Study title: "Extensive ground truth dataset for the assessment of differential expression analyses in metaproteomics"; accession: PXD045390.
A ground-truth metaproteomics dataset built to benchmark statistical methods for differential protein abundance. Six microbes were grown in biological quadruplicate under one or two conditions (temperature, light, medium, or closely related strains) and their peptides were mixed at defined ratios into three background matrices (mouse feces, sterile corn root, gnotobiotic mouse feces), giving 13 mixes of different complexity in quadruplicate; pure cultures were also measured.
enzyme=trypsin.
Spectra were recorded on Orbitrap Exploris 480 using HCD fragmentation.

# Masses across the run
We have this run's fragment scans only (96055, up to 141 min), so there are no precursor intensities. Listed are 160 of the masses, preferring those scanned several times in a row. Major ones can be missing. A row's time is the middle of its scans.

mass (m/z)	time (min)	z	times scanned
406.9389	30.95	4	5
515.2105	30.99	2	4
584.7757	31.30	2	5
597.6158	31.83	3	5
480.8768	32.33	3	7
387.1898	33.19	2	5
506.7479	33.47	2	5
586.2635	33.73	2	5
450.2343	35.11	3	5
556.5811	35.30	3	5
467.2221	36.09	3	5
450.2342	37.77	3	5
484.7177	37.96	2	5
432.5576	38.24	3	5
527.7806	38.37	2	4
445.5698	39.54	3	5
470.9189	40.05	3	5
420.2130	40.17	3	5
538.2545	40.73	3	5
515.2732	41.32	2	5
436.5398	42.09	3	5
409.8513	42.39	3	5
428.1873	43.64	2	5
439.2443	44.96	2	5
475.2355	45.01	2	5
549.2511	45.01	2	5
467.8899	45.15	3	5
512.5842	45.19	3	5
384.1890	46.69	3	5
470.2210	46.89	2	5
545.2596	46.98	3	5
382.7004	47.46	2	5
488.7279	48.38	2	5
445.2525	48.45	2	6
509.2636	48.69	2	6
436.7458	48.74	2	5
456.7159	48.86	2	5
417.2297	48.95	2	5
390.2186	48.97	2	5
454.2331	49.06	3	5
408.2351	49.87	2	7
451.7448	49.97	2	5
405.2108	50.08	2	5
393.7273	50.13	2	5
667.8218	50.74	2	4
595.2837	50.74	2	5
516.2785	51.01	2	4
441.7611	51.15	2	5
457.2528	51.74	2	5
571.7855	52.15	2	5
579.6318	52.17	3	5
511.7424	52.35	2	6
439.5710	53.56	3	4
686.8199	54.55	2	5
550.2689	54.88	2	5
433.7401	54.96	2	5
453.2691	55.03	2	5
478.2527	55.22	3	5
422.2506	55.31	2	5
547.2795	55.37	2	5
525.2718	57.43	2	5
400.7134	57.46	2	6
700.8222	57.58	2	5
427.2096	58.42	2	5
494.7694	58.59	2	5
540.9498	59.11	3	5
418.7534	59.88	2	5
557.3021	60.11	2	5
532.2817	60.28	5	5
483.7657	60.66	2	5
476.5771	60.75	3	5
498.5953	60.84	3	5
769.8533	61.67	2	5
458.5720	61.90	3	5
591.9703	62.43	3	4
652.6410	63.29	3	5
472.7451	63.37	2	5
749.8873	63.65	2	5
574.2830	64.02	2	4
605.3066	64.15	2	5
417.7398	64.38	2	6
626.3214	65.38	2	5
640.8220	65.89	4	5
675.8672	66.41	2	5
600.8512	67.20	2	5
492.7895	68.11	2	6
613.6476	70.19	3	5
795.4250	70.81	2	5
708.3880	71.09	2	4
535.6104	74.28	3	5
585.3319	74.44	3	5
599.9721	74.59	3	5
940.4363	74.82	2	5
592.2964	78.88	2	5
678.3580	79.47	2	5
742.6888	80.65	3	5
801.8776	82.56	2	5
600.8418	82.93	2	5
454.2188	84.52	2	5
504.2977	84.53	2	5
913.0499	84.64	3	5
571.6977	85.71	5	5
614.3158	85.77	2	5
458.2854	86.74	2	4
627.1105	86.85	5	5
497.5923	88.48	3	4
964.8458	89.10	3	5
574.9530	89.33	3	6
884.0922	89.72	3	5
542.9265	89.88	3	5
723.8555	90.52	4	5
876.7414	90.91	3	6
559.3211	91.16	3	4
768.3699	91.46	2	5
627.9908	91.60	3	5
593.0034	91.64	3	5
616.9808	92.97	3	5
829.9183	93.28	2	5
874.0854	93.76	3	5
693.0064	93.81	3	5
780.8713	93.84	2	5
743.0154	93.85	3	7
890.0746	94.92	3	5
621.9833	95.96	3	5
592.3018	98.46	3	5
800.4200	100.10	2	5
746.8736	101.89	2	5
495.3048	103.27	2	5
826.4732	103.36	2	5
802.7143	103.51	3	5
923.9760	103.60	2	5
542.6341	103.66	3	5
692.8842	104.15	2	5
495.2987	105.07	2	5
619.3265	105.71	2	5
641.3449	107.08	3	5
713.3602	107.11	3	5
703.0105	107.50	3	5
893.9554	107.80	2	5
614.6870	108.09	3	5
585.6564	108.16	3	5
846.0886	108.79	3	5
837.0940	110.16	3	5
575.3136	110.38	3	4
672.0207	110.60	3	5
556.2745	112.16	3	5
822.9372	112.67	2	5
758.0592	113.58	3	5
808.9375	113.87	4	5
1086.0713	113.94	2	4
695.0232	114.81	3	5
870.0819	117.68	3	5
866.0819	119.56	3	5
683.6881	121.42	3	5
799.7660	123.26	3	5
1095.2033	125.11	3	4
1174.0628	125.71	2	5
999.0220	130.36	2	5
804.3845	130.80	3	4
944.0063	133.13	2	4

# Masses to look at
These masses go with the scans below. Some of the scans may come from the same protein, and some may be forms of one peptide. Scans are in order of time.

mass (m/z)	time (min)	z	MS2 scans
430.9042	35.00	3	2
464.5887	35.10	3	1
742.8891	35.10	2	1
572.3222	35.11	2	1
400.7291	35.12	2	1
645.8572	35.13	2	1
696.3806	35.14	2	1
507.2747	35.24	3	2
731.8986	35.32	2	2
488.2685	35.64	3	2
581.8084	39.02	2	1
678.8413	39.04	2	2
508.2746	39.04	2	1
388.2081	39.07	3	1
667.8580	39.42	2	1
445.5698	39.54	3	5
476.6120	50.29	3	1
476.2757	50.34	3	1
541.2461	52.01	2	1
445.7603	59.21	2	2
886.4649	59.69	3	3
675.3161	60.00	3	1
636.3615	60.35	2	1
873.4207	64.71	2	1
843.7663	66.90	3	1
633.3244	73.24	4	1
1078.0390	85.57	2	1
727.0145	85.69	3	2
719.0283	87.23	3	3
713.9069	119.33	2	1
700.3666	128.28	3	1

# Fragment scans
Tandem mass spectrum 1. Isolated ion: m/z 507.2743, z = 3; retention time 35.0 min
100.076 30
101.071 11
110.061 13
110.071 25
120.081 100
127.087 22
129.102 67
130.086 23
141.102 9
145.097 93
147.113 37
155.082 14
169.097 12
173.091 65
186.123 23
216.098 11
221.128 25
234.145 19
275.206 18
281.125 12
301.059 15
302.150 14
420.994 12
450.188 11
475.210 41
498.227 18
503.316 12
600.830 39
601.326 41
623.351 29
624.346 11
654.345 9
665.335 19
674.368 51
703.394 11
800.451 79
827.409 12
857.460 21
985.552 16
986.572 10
Best match: ATFSQK(+57.02)PAEVEKK, probability 75%; or other, probability 25%
Source protein: Large ribosomal subunit protein uL13 (rplM, Q1MIP2, Rhizobium johnstonii), if the peptide is right
Ion assignments: y1 147.113 | y2 275.206 | y4 503.316 | y6 703.394 | y7 800.451 | y8 985.552 | y10^2 600.830 | y11^2 674.368 | b2 173.091 | y1-18 129.102 | y1-17 130.086 | b2-18 155.082 | b3-18 302.150 | a2 145.097 | int. PA-28 141.102 | int. PA 169.097 | int. SQ 216.098 | int. PAEVEK 654.345 | immonium Q 101.071 | immonium F 120.081

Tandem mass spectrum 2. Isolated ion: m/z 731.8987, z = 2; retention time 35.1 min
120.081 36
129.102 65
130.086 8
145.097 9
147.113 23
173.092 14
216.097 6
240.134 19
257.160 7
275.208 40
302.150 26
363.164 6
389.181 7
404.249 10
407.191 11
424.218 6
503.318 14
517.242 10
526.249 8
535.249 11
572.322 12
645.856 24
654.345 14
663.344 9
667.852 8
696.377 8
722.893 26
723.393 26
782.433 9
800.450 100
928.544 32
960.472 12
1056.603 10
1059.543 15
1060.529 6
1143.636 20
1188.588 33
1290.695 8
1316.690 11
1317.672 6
Best match: ATFSQKPAEVEKK, probability 99%
Source protein: Large ribosomal subunit protein uL13 (rplM, Q1MIP2, Rhizobium johnstonii)
Ion assignments: y1 147.113 | y2 275.208 | y3 404.249 | y4 503.318 | y7 800.450 | y8 928.544 | y9 1056.603 | y10 1143.636 | y10^2 572.322 | y11 1290.695 | y11^2 645.856 | y12^2 696.377 | b2 173.092 | b4 407.191 | b5 535.249 | b6 663.344 | b9 960.472 | b10 1059.543 | b11 1188.588 | b12 1316.690 | y1-18 129.102 | y1-17 130.086 | y7-18 782.433 | b3-18 302.150 | b4-18 389.181 | b5-18 517.242 | a2 145.097 | parent-18^2 722.893 | int. SQ 216.097 | int. QK 257.160 | int. FSQ 363.164 | int. PAEVE 526.249 | int. PAEVEK 654.345 | immonium F 120.081 | parent-18^2+i 723.393

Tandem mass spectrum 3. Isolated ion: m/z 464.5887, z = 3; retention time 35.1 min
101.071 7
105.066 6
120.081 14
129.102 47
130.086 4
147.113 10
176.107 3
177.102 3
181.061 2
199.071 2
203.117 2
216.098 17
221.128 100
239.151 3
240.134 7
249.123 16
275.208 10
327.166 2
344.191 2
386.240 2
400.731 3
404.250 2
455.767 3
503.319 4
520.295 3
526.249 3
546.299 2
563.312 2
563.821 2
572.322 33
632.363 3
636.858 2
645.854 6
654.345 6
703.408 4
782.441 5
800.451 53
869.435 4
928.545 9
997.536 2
Relative to scan 2, this peptide measures about 71.04 Da lighter. Shared peaks include scan 2's y1, y2, y3, y4, y7, y8, y10^2 and y11^2.
Best match: TFSQKPAEVEKK, probability 99%
Source protein: Large ribosomal subunit protein uL13 (rplM, Q1MIP2, Rhizobium johnstonii)
Ion assignments: y1 147.113 | y2 275.208 | y3 404.250 | y4 503.319 | y5 632.363 | y7 800.451 | y7^2 400.731 | y8 928.545 | y10^2 572.322 | y11^2 645.854 | b2 249.123 | y1-18 129.102 | y1-17 130.086 | y3-18 386.240 | y7-18 782.441 | y8-18^2 455.767 | y9-17^2 520.295 | y10-18^2 563.312 | a2 221.128 | int. SQ 216.098 | int. SQK 344.191 | int. PAEVE 526.249 | int. PAEVEK 654.345 | immonium Q 101.071 | immonium F 120.081

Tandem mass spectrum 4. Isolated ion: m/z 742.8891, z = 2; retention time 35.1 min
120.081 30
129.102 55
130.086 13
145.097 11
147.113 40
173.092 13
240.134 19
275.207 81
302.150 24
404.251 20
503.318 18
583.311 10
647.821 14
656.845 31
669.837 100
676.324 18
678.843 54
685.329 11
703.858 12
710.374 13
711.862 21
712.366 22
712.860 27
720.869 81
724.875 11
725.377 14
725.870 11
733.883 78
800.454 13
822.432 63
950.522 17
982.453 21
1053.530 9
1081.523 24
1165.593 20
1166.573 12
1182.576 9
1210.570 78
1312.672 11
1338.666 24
Against scan 2, this peptide measures about 21.98 Da heavier. The peaks in common include that scan's b2, y1, y2, y3 and y4. Shifted by that mass: that scan's b9 to 982.453, b10 to 1081.523, b11 to 1210.570, b12 to 1338.666, y7 to 822.432.
Best match: ATFSQKPAEVEKK + a sodium ion in place of a proton (+21.982 Da) (site open), probability 90%
Source protein: Large ribosomal subunit protein uL13 (rplM, Q1MIP2, Rhizobium johnstonii)
Ion assignments: y1 147.113 | y2 275.207 | y3 404.251 | y4 503.318 | y6 725.377 | y7 822.432 | y8 950.522 | y10^2 583.311 | y11^2 656.845 | b2 173.092 | b9 982.453 | b10 1081.523 | b11 1210.570 | b12 1338.666 | b12^2 669.837 | y1-18 129.102 | y1-17 130.086 | b3-18 302.150 | a2 145.097 | a10 1053.530 | a11 1182.576 | parent-18^2 733.883 | int. PAE(+21.98)VEK 676.324 | immonium F 120.081

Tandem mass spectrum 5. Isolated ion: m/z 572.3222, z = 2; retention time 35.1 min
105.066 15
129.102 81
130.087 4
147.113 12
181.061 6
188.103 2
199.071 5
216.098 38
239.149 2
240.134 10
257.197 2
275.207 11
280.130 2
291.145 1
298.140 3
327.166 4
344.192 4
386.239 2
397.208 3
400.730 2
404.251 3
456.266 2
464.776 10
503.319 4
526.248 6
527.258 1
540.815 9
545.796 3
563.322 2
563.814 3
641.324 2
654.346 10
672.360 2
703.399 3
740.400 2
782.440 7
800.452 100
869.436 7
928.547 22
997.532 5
Compared with scan 3, this peptide measures about 248.11 Da lighter. The peaks in common include that scan's y1, y2, y3, y4, y7, y7^2 and y8.
Best match: SQKPAEVEKK, probability 99%
Source protein: Large ribosomal subunit protein uL13 (rplM, Q1MIP2, Rhizobium johnstonii)
Ion assignments: y1 147.113 | y2 275.207 | y3 404.251 | y4 503.319 | y6 703.399 | y7 800.452 | y7^2 400.730 | y8 928.547 | y8^2 464.776 | b2 216.098 | b3 344.192 | b6 641.324 | b7 740.400 | b8 869.436 | b9 997.532 | y1-18 129.102 | y1-17 130.087 | y2-18 257.197 | y3-18 386.239 | y7-18 782.440 | y8-17^2 456.266 | b2-17 199.071 | b3-17 327.166 | a2 188.103 | parent-18^2 563.322 | parent-17^2 563.814 | int. PAE-18 280.130 | int. PAE 298.140 | int. PAEV 397.208 | int. PAEVE 526.248 | int. PAEVEK 654.346

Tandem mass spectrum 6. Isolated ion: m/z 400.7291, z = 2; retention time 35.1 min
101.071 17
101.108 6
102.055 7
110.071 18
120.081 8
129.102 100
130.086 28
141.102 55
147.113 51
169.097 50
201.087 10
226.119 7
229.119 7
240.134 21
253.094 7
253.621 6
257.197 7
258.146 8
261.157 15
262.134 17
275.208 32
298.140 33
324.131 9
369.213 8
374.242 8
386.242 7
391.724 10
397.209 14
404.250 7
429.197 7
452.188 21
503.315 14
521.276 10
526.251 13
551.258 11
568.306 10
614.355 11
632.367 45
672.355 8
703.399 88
Compared with scan 5, this peptide measures about 343.19 Da lighter. Shared peaks include that scan's y1, y2, y3, y4 and y6. Moved by the same mass: that scan's b6 to 298.140 (b3 here), b7 to 397.209 (b4 here), b8 to 526.251 (b5 here).
Best match: PAEVEKK, probability 99%
Source protein: Large ribosomal subunit protein uL13 (rplM, Q1MIP2, Rhizobium johnstonii)
Ion assignments: y1 147.113 | y2 275.208 | y3 404.250 | y4 503.315 | y5 632.367 | y6 703.399 | b2 169.097 | b3 298.140 | b4 397.209 | b5 526.251 | y1-18 129.102 | y1-17 130.086 | y2-18 257.197 | y3-18 386.242 | y5-18 614.355 | a2 141.102 | a4 369.213 | parent-18^2 391.724 | int. AE 201.087 | int. EV 229.119 | int. EK-18 240.134 | int. EK 258.146 | int. AEVE 429.197 | immonium K 101.108 | immonium E 102.055

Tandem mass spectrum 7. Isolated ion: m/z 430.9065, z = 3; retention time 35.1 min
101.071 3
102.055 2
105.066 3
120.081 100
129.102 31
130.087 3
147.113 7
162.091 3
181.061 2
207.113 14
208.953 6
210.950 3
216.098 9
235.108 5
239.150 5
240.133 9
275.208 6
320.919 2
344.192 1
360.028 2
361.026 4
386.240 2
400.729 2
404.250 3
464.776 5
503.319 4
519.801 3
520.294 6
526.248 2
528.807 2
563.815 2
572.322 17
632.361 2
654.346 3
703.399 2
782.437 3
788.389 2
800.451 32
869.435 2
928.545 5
Relative to scan 3, this peptide measures about 101.05 Da lighter. The peaks in common include that scan's y2, y3, y4, y5, y7, y7^2, y8 and y10^2.
Best match: FSQKPAEVEKK, probability 99%
Source protein: Large ribosomal subunit protein uL13 (rplM, Q1MIP2, Rhizobium johnstonii)
Ion assignments: y1 147.113 | y2 275.208 | y3 404.250 | y4 503.319 | y5 632.361 | y6 703.399 | y7 800.451 | y7^2 400.729 | y8 928.545 | y8^2 464.776 | y9^2 528.807 | y10^2 572.322 | b2 235.108 | b7 788.389 | y1-18 129.102 | y1-17 130.087 | y3-18 386.240 | y7-18 782.437 | y9-18^2 519.801 | y9-17^2 520.294 | a2 207.113 | int. SQ 216.098 | int. SQK 344.192 | int. PAEVE 526.248 | int. PAEVEK 654.346 | immonium Q 101.071 | immonium E 102.055 | immonium F 120.081

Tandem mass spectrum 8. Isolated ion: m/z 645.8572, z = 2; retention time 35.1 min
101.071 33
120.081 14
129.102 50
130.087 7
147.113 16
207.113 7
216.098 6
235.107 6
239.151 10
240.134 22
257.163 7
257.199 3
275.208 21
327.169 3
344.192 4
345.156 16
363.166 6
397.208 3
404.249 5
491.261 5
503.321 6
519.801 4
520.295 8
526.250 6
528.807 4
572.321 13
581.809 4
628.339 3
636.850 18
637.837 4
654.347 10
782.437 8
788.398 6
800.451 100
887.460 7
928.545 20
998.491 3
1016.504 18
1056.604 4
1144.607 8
Same neutral mass as scan 7, in a different charge state and at about the same time. Shared peaks include that scan's y1, y2, y3, y4, y7, y8, y9^2 and y10^2.
Best match: FSQKPAEVEKK, probability 99%
Source protein: Large ribosomal subunit protein uL13 (rplM, Q1MIP2, Rhizobium johnstonii)
Ion assignments: y1 147.113 | y2 275.208 | y3 404.249 | y4 503.321 | y7 800.451 | y8 928.545 | y9 1056.604 | y9^2 528.807 | y10^2 572.321 | b2 235.107 | b3 363.166 | b4 491.261 | b7 788.398 | b8 887.460 | b9 1016.504 | b10 1144.607 | y1-18 129.102 | y1-17 130.087 | y2-18 257.199 | y7-18 782.437 | y9-18^2 519.801 | y9-17^2 520.295 | b3-18 345.156 | b9-18 998.491 | a2 207.113 | parent-18^2 636.850 | int. SQ 216.098 | int. QK 257.163 | int. SQK 344.192 | int. PAEV 397.208 | int. PAEVE 526.250 | int. PAEVEK 654.347 | immonium Q 101.071 | immonium F 120.081

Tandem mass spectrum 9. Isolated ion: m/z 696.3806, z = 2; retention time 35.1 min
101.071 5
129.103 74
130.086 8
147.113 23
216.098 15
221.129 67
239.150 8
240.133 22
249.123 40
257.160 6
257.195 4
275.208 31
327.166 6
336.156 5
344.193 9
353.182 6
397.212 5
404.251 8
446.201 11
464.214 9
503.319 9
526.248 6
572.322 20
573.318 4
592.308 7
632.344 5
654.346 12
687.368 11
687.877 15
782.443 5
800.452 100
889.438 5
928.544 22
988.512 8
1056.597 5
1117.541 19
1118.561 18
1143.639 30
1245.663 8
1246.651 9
The same neutral mass as scan 3, at another charge and at about the same time. The peaks in common include that scan's b2, y1, y2, y3, y4, y7, y8 and y10^2.
Best match: TFSQKPAEVEKK, probability 99%
Source protein: Large ribosomal subunit protein uL13 (rplM, Q1MIP2, Rhizobium johnstonii)
Ion assignments: y1 147.113 | y2 275.208 | y3 404.251 | y4 503.319 | y7 800.452 | y8 928.544 | y9 1056.597 | y10 1143.639 | y10^2 572.322 | b2 249.123 | b3 336.156 | b4 464.214 | b5 592.308 | b8 889.438 | b9 988.512 | y1-18 129.103 | y1-17 130.086 | y2-18 257.195 | y7-18 782.443 | b4-18 446.201 | a2 221.129 | parent-18^2 687.368 | int. SQ 216.098 | int. QK 257.160 | int. SQK 344.193 | int. PAEVE 526.248 | int. PAEVEK 654.346 | immonium Q 101.071

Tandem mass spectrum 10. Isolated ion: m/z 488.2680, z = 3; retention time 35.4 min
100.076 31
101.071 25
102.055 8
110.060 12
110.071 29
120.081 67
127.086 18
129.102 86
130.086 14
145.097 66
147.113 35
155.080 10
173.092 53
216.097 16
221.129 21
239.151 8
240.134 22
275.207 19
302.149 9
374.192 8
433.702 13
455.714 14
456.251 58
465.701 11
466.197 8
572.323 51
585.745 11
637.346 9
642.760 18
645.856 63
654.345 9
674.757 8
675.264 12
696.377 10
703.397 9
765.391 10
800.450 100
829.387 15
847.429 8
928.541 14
Same neutral mass as scan 2, at another charge and at about the same time. The peaks in common include scan 2's b2, y1, y2, y7, y8, y10^2, y11^2 and y12^2.
Best match: ATFSQKPAEVEKK, probability 99%
Source protein: Large ribosomal subunit protein uL13 (rplM, Q1MIP2, Rhizobium johnstonii)
Ion assignments: y1 147.113 | y2 275.207 | y6 703.397 | y7 800.450 | y8 928.541 | y10^2 572.323 | y11^2 645.856 | y12^2 696.377 | b2 173.092 | y1-18 129.102 | y1-17 130.086 | y11-17^2 637.346 | b2-18 155.080 | b3-18 302.149 | a2 145.097 | int. SQ 216.097 | int. PAEVEK 654.345 | immonium Q 101.071 | immonium E 102.055 | immonium F 120.081

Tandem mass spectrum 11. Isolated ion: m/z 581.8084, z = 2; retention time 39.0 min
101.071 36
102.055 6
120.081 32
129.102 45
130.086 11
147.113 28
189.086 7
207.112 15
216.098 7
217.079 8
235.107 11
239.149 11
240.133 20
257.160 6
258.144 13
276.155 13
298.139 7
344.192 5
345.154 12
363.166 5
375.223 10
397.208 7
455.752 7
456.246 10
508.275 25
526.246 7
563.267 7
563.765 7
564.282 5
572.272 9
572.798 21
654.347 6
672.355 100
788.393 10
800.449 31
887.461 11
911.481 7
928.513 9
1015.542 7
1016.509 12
Against scan 7, this peptide measures about 128.10 Da lighter. Recurring here: that scan's b2, b7 and y1. Moved by the same mass, divided by the ion's charge: scan 7's y3 to 276.155 (y2 here), y4 to 375.223 (y3 here), y7 to 672.355 (y6 here), y8 to 800.449 (y7 here), y10^2 to 508.275 (y9^2 here).
Best match: FSQKPAEVEK, probability 99%
Source protein: Large ribosomal subunit protein uL13 (rplM, Q1MIP2, Rhizobium johnstonii)
Ion assignments: y1 147.113 | y2 276.155 | y3 375.223 | y6 672.355 | y7 800.449 | y8 928.513 | y9 1015.542 | y9^2 508.275 | b2 235.107 | b3 363.166 | b7 788.393 | b8 887.461 | b9 1016.509 | y1-18 129.102 | y1-17 130.086 | y2-18 258.144 | y6-18 654.347 | y8-17 911.481 | y8-18^2 455.752 | y8-17^2 456.246 | b3-18 345.154 | a2 207.112 | parent-18^2 572.798 | int. SQ 216.098 | int. QK 257.160 | int. PAE 298.139 | int. SQK 344.192 | int. PAEV 397.208 | int. PAEVE 526.246 | immonium Q 101.071 | immonium E 102.055 | immonium F 120.081

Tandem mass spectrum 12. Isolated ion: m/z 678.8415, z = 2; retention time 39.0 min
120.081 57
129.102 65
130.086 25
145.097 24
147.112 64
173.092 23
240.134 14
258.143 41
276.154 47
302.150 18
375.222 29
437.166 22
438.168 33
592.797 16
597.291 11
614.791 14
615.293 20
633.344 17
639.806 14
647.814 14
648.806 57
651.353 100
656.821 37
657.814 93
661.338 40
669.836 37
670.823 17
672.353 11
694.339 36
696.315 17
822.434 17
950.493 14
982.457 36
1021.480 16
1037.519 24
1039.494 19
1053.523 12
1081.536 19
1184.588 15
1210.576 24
Compared with scan 4, the neutral mass is about 128.10 Da lighter. The peaks in common include that scan's b2, b9, b10, b11 and y1. Moved by the same mass: that scan's y3 to 276.154 (y2 here), y4 to 375.222 (y3 here), y6 to 597.291 (y5 here), y7 to 694.339 (y6 here), y8 to 822.434 (y7 here).
Best match: ATFSQKPAEVEK with a sodium ion in place of a proton (+21.982 Da) (unlocalised), probability 90%
Source protein: Large ribosomal subunit protein uL13 (rplM, Q1MIP2, Rhizobium johnstonii)
Ion assignments: y1 147.112 | y2 276.154 | y3 375.222 | y5 597.291 | y6 694.339 | y7 822.434 | y8 950.493 | y9 1037.519 | y10 1184.588 | y10^2 592.797 | b2 173.092 | b9 982.457 | b10 1081.536 | b11 1210.576 | y1-18 129.102 | y1-17 130.086 | y2-18 258.143 | b3-18 302.150 | a2 145.097 | parent-18^2 669.836 | immonium F 120.081

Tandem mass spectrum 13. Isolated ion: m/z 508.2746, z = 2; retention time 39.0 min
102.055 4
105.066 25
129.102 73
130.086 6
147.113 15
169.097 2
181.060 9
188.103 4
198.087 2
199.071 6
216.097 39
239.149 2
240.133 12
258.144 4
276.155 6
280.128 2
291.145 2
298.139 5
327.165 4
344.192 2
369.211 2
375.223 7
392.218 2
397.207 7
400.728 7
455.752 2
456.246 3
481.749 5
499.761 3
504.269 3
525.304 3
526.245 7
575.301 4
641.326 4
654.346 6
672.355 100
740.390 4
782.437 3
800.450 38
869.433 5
Against scan 5, this peptide measures about 128.10 Da lighter. Shared peaks include scan 5's b2, b3, b6, b7, b8 and y1. Moved by the same mass: scan 5's y3 to 276.155 (y2 here), y4 to 375.223 (y3 here), y6 to 575.301 (y5 here), y7 to 672.355 (y6 here), y8 to 800.450 (y7 here).
Best match: SQKPAEVEK, probability 99%
Source protein: Large ribosomal subunit protein uL13 (rplM, Q1MIP2, Rhizobium johnstonii)
Ion assignments: y1 147.113 | y2 276.155 | y3 375.223 | y4 504.269 | y5 575.301 | y6 672.355 | y7 800.450 | y7^2 400.728 | b2 216.097 | b3 344.192 | b6 641.326 | b7 740.390 | b8 869.433 | y1-18 129.102 | y1-17 130.086 | y2-18 258.144 | y6-18 654.346 | y7-18 782.437 | y7-17^2 392.218 | y8-18^2 455.752 | y8-17^2 456.246 | b2-18 198.087 | b2-17 199.071 | b3-17 327.165 | a2 188.103 | parent-17^2 499.761 | int. PA 169.097 | int. PAE-18 280.128 | int. PAE 298.139 | int. PAEV 397.207 | immonium E 102.055

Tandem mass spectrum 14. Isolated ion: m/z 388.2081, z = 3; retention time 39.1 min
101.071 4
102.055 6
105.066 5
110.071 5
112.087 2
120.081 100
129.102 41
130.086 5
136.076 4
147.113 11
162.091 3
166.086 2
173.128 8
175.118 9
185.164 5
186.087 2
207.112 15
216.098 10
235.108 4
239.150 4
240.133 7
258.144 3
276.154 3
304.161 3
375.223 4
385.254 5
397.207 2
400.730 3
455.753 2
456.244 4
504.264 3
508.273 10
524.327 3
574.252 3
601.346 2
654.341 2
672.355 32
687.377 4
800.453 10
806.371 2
Same neutral mass as scan 11, at another charge and at about the same time. Recurring here: that scan's b2, y1, y2, y3, y6, y7 and y9^2.
Best match: FSQKPAEVEK, probability 99%
Source protein: Large ribosomal subunit protein uL13 (rplM, Q1MIP2, Rhizobium johnstonii)
Ion assignments: y1 147.113 | y2 276.154 | y3 375.223 | y4 504.264 | y6 672.355 | y7 800.453 | y7^2 400.730 | y9^2 508.273 | b2 235.108 | y1-18 129.102 | y1-17 130.086 | y2-18 258.144 | y6-18 654.341 | y8-18^2 455.753 | y8-17^2 456.244 | a2 207.112 | int. SQ 216.098 | int. PAEV 397.207 | immonium Q 101.071 | immonium E 102.055 | immonium F 120.081

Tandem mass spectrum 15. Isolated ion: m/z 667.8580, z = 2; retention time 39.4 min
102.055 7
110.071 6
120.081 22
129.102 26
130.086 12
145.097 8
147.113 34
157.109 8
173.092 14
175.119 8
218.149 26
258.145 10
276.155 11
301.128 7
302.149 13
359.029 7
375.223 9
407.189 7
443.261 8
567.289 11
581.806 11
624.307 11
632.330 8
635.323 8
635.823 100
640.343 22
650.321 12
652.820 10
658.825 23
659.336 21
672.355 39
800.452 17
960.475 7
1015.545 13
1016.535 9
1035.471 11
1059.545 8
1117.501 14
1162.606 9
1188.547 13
Against scan 12, the neutral mass is about 21.97 Da lighter. Recurring here: scan 12's b2, y1, y2 and y3. Shifted by that mass: that scan's b9 to 960.475, b10 to 1059.545, y7 to 800.452, y9 to 1015.545, y10 to 1162.606.
Best match: ATFSQKPAEVEK, probability 90%
Source protein: Large ribosomal subunit protein uL13 (rplM, Q1MIP2, Rhizobium johnstonii)
Ion assignments: y1 147.113 | y2 276.155 | y3 375.223 | y6 672.355 | y7 800.452 | y9 1015.545 | y10 1162.606 | y10^2 581.806 | y11^2 632.330 | b2 173.092 | b4 407.189 | b9 960.475 | b10 1059.545 | y1-18 129.102 | y1-17 130.086 | y2-18 258.145 | b3-18 302.149 | a2 145.097 | parent-17^2 659.336 | immonium E 102.055 | immonium F 120.081

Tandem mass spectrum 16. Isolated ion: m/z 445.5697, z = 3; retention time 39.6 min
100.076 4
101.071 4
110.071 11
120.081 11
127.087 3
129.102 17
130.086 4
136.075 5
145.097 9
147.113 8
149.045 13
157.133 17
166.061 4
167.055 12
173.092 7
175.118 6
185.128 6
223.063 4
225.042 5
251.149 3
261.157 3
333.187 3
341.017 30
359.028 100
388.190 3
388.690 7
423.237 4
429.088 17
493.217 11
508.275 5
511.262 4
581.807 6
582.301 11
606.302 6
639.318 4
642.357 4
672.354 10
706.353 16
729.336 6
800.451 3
The same neutral mass as scan 15, in a different charge state and at about the same time. The peaks in common include that scan's b2, y1, y6, y7 and y10^2.
Best match: ATFSQKPAEVEK, probability 90%
Source protein: Large ribosomal subunit protein uL13 (rplM, Q1MIP2, Rhizobium johnstonii)
Ion assignments: y1 147.113 | y6 672.354 | y7 800.451 | y9^2 508.275 | y10^2 581.807 | b2 173.092 | y1-18 129.102 | y1-17 130.086 | a2 145.097 | immonium Q 101.071 | immonium F 120.081
Likely interfering peptide: AARPDAM(+15.99)IC(+57.02)TGR, 3+, precursor 445.55. Ions: y1 175.118 | y3 333.187 | y4 493.217 | b5 511.262 | b6 582.301 | y5 606.302 | b7 729.336

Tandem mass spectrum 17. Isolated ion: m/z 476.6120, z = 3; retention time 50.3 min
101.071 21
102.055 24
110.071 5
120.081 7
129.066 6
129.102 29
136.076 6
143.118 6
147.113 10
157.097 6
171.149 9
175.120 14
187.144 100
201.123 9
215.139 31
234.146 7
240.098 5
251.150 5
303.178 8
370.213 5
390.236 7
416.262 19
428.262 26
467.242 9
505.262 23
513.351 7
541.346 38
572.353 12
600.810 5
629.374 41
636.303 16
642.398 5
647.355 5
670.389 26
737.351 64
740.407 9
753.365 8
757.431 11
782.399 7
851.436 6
Best match: RVTALEQGGVIQR via the M+1 peak, probability 99%
Source protein: Conserved hypothetical exported protein (RL0570, Q1MLU0, Rhizobium johnstonii)
Ion assignments: y1 175.120 | y2 303.178 | y3 416.262 | y5 572.353 | y6 629.374 | y7 757.431 | b4 428.262 | b5 541.346 | b6 670.389 | y7-17 740.407 | b2-17^2 120.081 | a5 513.351 | a6 642.398 | immonium Q 101.071 | immonium E 102.055

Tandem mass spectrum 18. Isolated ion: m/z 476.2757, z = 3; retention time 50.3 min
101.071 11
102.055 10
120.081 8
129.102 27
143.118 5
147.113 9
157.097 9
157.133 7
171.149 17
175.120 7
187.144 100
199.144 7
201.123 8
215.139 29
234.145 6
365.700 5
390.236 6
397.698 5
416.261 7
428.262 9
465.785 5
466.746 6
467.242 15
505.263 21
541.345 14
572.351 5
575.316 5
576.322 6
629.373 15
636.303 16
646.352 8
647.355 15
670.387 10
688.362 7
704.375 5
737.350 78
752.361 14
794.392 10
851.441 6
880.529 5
Best match: RVTALEQGGVIQR, probability 90%
Source protein: Conserved hypothetical exported protein (RL0570, Q1MLU0, Rhizobium johnstonii)
Ion assignments: y1 175.120 | y3 416.261 | y5 572.351 | y6 629.373 | b4 428.262 | b5 541.345 | b6 670.387 | b2-17^2 120.081 | immonium Q 101.071 | immonium E 102.055

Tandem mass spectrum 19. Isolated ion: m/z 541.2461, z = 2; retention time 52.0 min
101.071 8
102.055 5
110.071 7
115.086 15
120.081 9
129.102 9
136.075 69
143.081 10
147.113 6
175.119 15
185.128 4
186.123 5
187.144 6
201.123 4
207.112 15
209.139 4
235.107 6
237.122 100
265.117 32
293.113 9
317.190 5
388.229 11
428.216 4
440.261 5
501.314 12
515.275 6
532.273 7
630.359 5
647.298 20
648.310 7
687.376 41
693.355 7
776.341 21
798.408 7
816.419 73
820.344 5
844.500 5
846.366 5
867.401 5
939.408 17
Best match: AAYEDELDR, probability 90%
Source protein: Conserved hypothetical exported protein (RL0570, Q1MLU0, Rhizobium johnstonii)
Ion assignments: y1 175.119 | y4 532.273 | y5 647.298 | y6 776.341 | y7 939.408 | b2 143.081 | a2 115.086 | immonium E 102.055 | immonium Y 136.075
Likely interfering peptide: TYEGELAAAR, 2+, precursor 540.77. Ions: b2 265.117 | y3 317.190 | y4 388.229 | y5 501.314 | y6 630.359 | y7 687.376 | y8 816.419

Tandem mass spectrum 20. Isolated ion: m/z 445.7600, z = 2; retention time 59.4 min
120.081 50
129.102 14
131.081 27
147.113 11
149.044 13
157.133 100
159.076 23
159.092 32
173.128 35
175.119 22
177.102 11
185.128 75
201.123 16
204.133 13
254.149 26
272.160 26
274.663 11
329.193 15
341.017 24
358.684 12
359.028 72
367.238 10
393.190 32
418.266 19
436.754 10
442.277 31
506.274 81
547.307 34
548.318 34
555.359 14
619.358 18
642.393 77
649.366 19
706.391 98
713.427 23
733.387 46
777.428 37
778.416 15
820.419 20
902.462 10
Best match: LASIIAM(+15.99)R, probability 99%
Source protein: Large ribosomal subunit protein uL13 (rplM, Q1MIP2, Rhizobium johnstonii)
Ion assignments: y1 175.119 | y3 393.190 | y4 506.274 | y5 619.358 | y6 706.391 | y7 777.428 | b2 185.128 | b3 272.160 | y3-64 329.193 | y4-64 442.277 | y5-64 555.359 | y6-64 642.393 | y7-64 713.427 | b3-18 254.149 | a2 157.133 | parent-18^2 436.754 | int. SI-28 173.128 | int. SI 201.123
Likely interfering peptide: ASWETLGK, 2+, precursor 446.23. Ions: y1 147.113 | b2 159.076 | y2 204.133 | y4 418.266 | y5 547.307 | y6 733.387 | y7 820.419

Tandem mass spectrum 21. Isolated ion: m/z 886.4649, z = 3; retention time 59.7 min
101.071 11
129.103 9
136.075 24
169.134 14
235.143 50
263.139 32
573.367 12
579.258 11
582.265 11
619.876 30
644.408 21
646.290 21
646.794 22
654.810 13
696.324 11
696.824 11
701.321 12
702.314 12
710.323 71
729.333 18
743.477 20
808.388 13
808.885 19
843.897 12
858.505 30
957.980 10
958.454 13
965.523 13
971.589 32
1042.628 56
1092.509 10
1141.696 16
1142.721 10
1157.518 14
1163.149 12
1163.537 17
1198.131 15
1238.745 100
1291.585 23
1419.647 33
Best match: VYAGSNHPHEAQQPVALDVAALNKK, probability 99%
Source protein: Large ribosomal subunit protein uL13 (rplM, Q1MIP2, Rhizobium johnstonii)
Ion assignments: y5 573.367 | y6 644.408 | y7 743.477 | y8 858.505 | y9 971.589 | y10 1042.628 | y11 1141.696 | y12 1238.745 | y12^2 619.876 | y23^2 1198.131 | b2 263.139 | b7 729.333 | b11 1163.537 | b11^2 582.265 | b12 1291.585 | b12^2 646.290 | b13 1419.647 | b13^2 710.323 | b15^2 808.388 | b16^2 843.897 | y1-18 129.103 | b13-18^2 701.321 | a2 235.143 | immonium Q 101.071 | immonium Y 136.075 | b12^2+i 646.794 | b15^2+i 808.885

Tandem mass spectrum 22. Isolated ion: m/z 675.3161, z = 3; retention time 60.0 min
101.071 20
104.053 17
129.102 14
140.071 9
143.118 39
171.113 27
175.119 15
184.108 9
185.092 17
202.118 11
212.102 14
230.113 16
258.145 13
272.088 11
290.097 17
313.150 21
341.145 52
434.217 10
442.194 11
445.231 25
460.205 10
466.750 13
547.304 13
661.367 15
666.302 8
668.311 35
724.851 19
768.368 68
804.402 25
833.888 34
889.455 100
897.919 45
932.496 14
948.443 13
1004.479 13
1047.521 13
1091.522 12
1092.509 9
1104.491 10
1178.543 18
Best match: QTGAMSIC(+57.02)QDKEGALVC(+57.02)R, probability 99%
Source protein: Conserved hypothetical exported protein (RL0570, Q1MLU0, Rhizobium johnstonii)
Ion assignments: y1 175.119 | y3 434.217 | y4 547.304 | y7 804.402 | y8 932.496 | y8^2 466.750 | y9 1047.521 | y11^2 668.311 | y12^2 724.851 | y13^2 768.368 | y14^2 833.888 | y16^2 897.919 | y17^2 948.443 | b2 230.113 | b2-18 212.102 | b4-17 341.145 | a1 101.071 | a2 202.118 | immonium M 104.053
Likely interfering peptide: GISSDPMSTGAAVR, 2+, precursor 674.83. Ions: b2 171.113 | b3 258.145 | b5 460.205 | y9 889.455 | y10 1004.479 | y12 1178.543

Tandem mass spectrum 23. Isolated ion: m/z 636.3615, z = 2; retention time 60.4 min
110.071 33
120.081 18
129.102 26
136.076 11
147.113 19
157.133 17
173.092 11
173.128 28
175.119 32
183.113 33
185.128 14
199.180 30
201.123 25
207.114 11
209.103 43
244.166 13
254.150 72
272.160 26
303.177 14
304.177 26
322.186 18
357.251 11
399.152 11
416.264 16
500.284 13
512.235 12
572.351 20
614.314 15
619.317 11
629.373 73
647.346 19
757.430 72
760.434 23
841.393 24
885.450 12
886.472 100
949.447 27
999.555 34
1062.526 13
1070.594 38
Best match: VTALEQGGVIQR via the M+1 peak, probability 99%
Source protein: Conserved hypothetical exported protein (RL0570, Q1MLU0, Rhizobium johnstonii)
Ion assignments: y1 175.119 | y2 303.177 | y3 416.264 | y5 572.351 | y6 629.373 | y7 757.430 | y8 886.472 | y9 999.555 | y9^2 500.284 | y10 1070.594 | b2 201.123 | b3 272.160 | b2-18 183.113 | b3-18 254.150 | a2 173.128 | a3 244.166 | int. AL-28 157.133 | int. TA 173.092 | int. AL 185.128

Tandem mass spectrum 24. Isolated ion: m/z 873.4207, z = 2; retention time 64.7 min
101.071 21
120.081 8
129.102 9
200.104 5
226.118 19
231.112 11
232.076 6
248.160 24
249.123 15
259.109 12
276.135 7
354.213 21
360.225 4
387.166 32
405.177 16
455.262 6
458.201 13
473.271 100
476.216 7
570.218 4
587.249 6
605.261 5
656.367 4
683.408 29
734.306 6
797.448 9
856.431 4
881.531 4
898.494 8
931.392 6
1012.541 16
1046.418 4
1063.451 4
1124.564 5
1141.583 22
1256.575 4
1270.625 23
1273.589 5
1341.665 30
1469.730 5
Best match: EFQAEENTNPLPQKT, probability 99%
Source protein: Conserved hypothetical exported protein (RL0570, Q1MLU0, Rhizobium johnstonii)
Ion assignments: y2 248.160 | y4 473.271 | y6 683.408 | y7 797.448 | y8 898.494 | y9 1012.541 | y10 1141.583 | y11 1270.625 | y12 1341.665 | y13 1469.730 | b3 405.177 | b4 476.216 | b5 605.261 | b6 734.306 | b9 1063.451 | b11 1273.589 | y4-18 455.262 | y10-17 1124.564 | b2-18 259.109 | b3-18 387.166 | b4-18 458.201 | b5-18 587.249 | b8-18 931.392 | b9-17 1046.418 | a2 249.123 | int. QA 200.104 | int. PQ 226.118 | int. FQ 276.135 | int. PQK 354.213 | immonium Q 101.071 | immonium F 120.081

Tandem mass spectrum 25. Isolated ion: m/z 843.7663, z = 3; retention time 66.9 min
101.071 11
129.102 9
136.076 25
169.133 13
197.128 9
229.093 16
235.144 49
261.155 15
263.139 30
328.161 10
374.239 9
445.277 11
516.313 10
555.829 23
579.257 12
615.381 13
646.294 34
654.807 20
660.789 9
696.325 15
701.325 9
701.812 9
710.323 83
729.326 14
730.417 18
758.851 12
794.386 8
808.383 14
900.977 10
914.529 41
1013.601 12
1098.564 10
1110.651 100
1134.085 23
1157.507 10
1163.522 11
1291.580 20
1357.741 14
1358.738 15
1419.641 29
Against scan 21, this peptide measures about 128.10 Da lighter. Shared peaks include that scan's b2, b7, b11, b12, b12^2, b13, b13^2 and b15^2. Shifted by that mass: scan 21's y5 to 445.277 (y4 here), y6 to 516.313 (y5 here), y7 to 615.381 (y6 here), y10 to 914.529 (y9 here), y11 to 1013.601 (y10 here).
Best match: VYAGSNHPHEAQQPVALDVAALNK, probability 99%
Source protein: Large ribosomal subunit protein uL13 (rplM, Q1MIP2, Rhizobium johnstonii)
Ion assignments: y2 261.155 | y3 374.239 | y4 445.277 | y5 516.313 | y6 615.381 | y9 914.529 | y10 1013.601 | y11 1110.651 | y11^2 555.829 | y17^2 900.977 | y21^2 1098.564 | y22^2 1134.085 | b2 263.139 | b7 729.326 | b11 1163.522 | b12 1291.580 | b12^2 646.294 | b13 1419.641 | b13^2 710.323 | b14^2 758.851 | b15^2 808.383 | y1-18 129.102 | b13-18^2 701.325 | b13-17^2 701.812 | a2 235.144 | int. PV-28 169.133 | int. PV 197.128 | int. AQQ 328.161 | immonium Q 101.071 | immonium Y 136.076

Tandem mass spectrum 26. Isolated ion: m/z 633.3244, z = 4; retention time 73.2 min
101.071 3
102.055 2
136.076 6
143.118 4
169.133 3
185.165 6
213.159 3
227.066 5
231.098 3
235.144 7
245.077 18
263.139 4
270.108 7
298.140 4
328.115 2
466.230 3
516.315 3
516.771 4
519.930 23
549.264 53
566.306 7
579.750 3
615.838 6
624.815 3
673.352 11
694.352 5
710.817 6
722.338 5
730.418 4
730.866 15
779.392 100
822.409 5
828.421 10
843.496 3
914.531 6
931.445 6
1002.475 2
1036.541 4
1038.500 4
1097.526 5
Compared with scan 25, this peptide measures about 0.99 Da heavier. The peaks in common include that scan's b2, y5 and y9. Shifted by that mass, divided by the ion's charge: that scan's b13^2 to 710.817.
Best match: VYAGSN(+0.98)HPHEAQQPVALDVAALNK, probability 60%; or VYAGSNHPHEAQ(+0.98)QPVALDVAALNK, probability 5%; or VYAGSNHPHEAQQ(+0.98)PVALDVAALNK, probability 5%; or other, probability 30%
The peaks do not settle the modification site.
Source protein: Large ribosomal subunit protein uL13 (rplM, Q1MIP2, Rhizobium johnstonii), if the peptide is right
Ion assignments, assuming the first: y5 516.315 | y7 730.418 | y8 843.496 | y9 914.531 | b2 263.139 | b13^2 710.817 | a2 235.144 | immonium Q 101.071 | immonium E 102.055 | immonium Y 136.076

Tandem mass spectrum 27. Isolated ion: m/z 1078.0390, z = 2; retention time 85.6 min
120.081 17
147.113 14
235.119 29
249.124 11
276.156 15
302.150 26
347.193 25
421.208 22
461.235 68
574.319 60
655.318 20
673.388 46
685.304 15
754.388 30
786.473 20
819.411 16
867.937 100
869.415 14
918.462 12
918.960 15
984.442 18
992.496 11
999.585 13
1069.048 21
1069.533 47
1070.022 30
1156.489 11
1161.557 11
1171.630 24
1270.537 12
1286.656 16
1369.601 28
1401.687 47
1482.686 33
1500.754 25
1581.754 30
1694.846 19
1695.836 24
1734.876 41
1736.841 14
Best match: ATFTPHVDDGDNVIVINAEK, probability 99%
Source protein: Large ribosomal subunit protein uL13 (rplM, Q1MIP2, Rhizobium johnstonii)
Ion assignments: y1 147.113 | y2 276.156 | y3 347.193 | y4 461.235 | y5 574.319 | y6 673.388 | y7 786.473 | y9 999.585 | y11 1171.630 | y12 1286.656 | y13 1401.687 | y14 1500.754 | y15^2 819.411 | y16 1734.876 | y16^2 867.937 | y17^2 918.462 | b4 421.208 | b6 655.318 | b7 754.388 | b8 869.415 | b9 984.442 | b11 1156.489 | b12 1270.537 | b13 1369.601 | b13^2 685.304 | b14 1482.686 | b15 1581.754 | b16 1694.846 | b3-18 302.150 | parent-17^2 1069.533 | int. PH 235.119 | int. TF 249.124 | immonium F 120.081 | y17^2+i 918.960 | b16+i 1695.836

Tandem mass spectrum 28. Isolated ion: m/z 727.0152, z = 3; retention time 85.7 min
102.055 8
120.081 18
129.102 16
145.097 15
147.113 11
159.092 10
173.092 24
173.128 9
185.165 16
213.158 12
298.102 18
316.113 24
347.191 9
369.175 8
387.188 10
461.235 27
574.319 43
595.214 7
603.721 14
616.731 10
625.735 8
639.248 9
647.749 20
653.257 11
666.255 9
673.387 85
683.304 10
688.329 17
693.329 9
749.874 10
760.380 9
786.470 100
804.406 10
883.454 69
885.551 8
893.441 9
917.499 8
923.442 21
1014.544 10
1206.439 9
Best match: ATFTPHVDDGDNVIVINAEK, carrying an aluminium ion in place of three protons (+23.958 Da) at an undetermined site, probability 40%; or other, probability 60%
Source protein: Large ribosomal subunit protein uL13 (rplM, Q1MIP2, Rhizobium johnstonii), if the peptide is right
Ion assignments: y1 147.113 | y3 347.191 | y4 461.235 | y5 574.319 | y6 673.387 | y7 786.470 | b2 173.092 | b12^2 647.749 | y1-18 129.102 | a2 145.097 | int. VI-28 185.165 | int. VI 213.158 | immonium E 102.055 | immonium F 120.081

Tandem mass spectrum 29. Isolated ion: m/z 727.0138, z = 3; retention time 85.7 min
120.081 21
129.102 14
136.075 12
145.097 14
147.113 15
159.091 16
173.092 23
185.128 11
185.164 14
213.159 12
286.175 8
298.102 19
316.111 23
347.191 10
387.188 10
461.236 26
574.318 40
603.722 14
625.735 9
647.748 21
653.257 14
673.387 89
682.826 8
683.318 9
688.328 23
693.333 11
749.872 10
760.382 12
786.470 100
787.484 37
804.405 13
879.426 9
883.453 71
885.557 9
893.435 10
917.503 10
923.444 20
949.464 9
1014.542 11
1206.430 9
Best match: ATFTPHVDDGDNVIVINAEK and an aluminium ion in place of three protons (+23.958 Da), position not fixed by the fragments, probability 40%; or other, probability 60%
Source protein: Large ribosomal subunit protein uL13 (rplM, Q1MIP2, Rhizobium johnstonii), if the peptide is right
Ion assignments: y1 147.113 | y3 347.191 | y4 461.236 | y5 574.318 | y6 673.387 | y7 786.470 | b2 173.092 | b12^2 647.748 | y1-18 129.102 | a2 145.097 | int. VI-28 185.164 | int. VI 213.159 | immonium F 120.081

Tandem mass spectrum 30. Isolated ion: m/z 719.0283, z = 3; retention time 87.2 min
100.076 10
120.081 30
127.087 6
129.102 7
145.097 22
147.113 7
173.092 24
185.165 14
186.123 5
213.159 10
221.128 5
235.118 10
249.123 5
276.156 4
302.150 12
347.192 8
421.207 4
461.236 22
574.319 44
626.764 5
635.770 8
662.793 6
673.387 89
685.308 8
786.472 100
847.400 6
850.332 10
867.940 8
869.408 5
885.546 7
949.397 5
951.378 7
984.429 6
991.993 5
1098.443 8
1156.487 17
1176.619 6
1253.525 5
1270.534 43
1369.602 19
The same neutral mass as scan 27, at another charge, but 2 min later. Recurring here: that scan's y1, y2, y3, y4, y5, y6, y7 and y16^2.
Best match: ATFTPHVDDGDNVIVINAEK, probability 99%
Source protein: Large ribosomal subunit protein uL13 (rplM, Q1MIP2, Rhizobium johnstonii)
Ion assignments: y1 147.113 | y2 276.156 | y3 347.192 | y4 461.236 | y5 574.319 | y6 673.387 | y7 786.472 | y8 885.546 | y16^2 867.940 | y18^2 991.993 | b2 173.092 | b4 421.207 | b8 869.408 | b11 1156.487 | b12 1270.534 | b12^2 635.770 | b13 1369.602 | b13^2 685.308 | y1-18 129.102 | b3-18 302.150 | b12-18^2 626.764 | a2 145.097 | int. VI-28 185.165 | int. VI 213.159 | int. TF-28 221.128 | int. PH 235.118 | int. TF 249.123 | immonium F 120.081

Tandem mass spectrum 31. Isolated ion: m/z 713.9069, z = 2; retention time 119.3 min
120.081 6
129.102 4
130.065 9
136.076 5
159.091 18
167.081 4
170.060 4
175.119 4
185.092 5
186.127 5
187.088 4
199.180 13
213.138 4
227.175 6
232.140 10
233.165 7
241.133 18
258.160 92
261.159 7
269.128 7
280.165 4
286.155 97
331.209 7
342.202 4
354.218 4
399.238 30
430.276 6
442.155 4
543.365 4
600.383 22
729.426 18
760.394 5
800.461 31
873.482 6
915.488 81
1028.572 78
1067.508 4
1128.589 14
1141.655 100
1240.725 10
Best match: WVIIDAEGLVVGR, probability 99%
Source protein: Large ribosomal subunit protein uL13 (rplM, Q1MIP2, Rhizobium johnstonii)
Ion assignments: y1 175.119 | y2 232.140 | y3 331.209 | y4 430.276 | y5 543.365 | y6 600.383 | y7 729.426 | y8 800.461 | y9 915.488 | y10 1028.572 | y11 1141.655 | y12 1240.725 | b2 286.155 | b3 399.238 | a2 258.160 | int. II-28 199.180 | int. II 227.175 | int. IID 342.202 | immonium W 159.091

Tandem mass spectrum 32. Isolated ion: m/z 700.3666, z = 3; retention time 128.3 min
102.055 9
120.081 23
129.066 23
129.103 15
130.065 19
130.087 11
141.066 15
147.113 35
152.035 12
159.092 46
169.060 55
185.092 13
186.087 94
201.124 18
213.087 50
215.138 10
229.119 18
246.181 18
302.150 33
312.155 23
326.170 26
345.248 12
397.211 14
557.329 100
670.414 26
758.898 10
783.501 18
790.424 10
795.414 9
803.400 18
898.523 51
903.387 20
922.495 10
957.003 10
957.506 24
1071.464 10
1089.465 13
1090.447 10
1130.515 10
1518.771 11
Best match: none found

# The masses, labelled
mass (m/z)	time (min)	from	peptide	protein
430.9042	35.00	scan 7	FSQKPAEVEKK	rplM
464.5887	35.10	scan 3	TFSQKPAEVEKK	rplM
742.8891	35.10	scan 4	ATFSQKPAEVEKK with a sodium ion in place of a proton (+21.982 Da); the site is not settled	rplM
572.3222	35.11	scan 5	SQKPAEVEKK	rplM
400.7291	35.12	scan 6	PAEVEKK	rplM
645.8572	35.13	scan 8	FSQKPAEVEKK	rplM
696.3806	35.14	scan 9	TFSQKPAEVEKK	rplM
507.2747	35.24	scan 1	ATFSQK(+57.02)PAEVEKK (uncertain)	rplM, if the peptide is right
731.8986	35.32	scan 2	ATFSQKPAEVEKK	rplM
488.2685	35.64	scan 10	ATFSQKPAEVEKK	rplM
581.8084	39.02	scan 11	FSQKPAEVEK	rplM
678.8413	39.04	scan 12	ATFSQKPAEVEK plus a sodium ion in place of a proton (+21.982 Da), site not determined	rplM
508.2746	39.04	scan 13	SQKPAEVEK	rplM
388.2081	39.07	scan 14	FSQKPAEVEK	rplM
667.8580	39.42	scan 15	ATFSQKPAEVEK	rplM
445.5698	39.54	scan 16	ATFSQKPAEVEK	rplM
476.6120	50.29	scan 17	RVTALEQGGVIQR via the M+1 peak	Conserved hypothetical exported protein (Q1MLU0)
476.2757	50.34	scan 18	RVTALEQGGVIQR	Conserved hypothetical exported protein (Q1MLU0)
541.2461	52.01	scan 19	AAYEDELDR	Conserved hypothetical exported protein (Q1MLU0)
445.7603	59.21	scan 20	LASIIAM(+15.99)R	rplM
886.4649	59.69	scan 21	VYAGSNHPHEAQQPVALDVAALNKK	rplM
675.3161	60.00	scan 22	QTGAMSIC(+57.02)QDKEGALVC(+57.02)R	Conserved hypothetical exported protein (Q1MLU0)
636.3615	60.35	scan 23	VTALEQGGVIQR via the M+1 peak	Conserved hypothetical exported protein (Q1MLU0)
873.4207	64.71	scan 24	EFQAEENTNPLPQKT	Conserved hypothetical exported protein (Q1MLU0)
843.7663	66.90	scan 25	VYAGSNHPHEAQQPVALDVAALNK	rplM
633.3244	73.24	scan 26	VYAGSN(+0.98)HPHEAQQPVALDVAALNK (uncertain)	rplM, if the peptide is right
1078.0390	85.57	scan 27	ATFTPHVDDGDNVIVINAEK	rplM
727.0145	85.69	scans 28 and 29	ATFTPHVDDGDNVIVINAEK, carrying an aluminium ion in place of three protons (+23.958 Da) at an undetermined site (only a guess)	rplM, if the peptide is right
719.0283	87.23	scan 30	ATFTPHVDDGDNVIVINAEK	rplM
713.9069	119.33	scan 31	WVIIDAEGLVVGR	rplM
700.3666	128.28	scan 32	unknown	-

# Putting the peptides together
- Scans 2, 3, 4, 5, 6, 7, 8, 9, 10, 11, 12, 13, 14, 15, 16, 20, 21, 25, 27, 30 and 31: 13 peptides of Large ribosomal subunit protein uL13 (rplM, Q1MIP2, Rhizobium johnstonii). These scans cover residues 2-35, 42-61 and 125-149 of its 154 residues. Scans 1, 26, 28 and 29 may belong here too.
- Scans 17, 18, 19, 22, 23 and 24: 5 peptides of Conserved hypothetical exported protein (RL0570, Q1MLU0, Rhizobium johnstonii). These scans cover residues 42-59, 66-74, 78-90 and 118-132 of its 132 residues.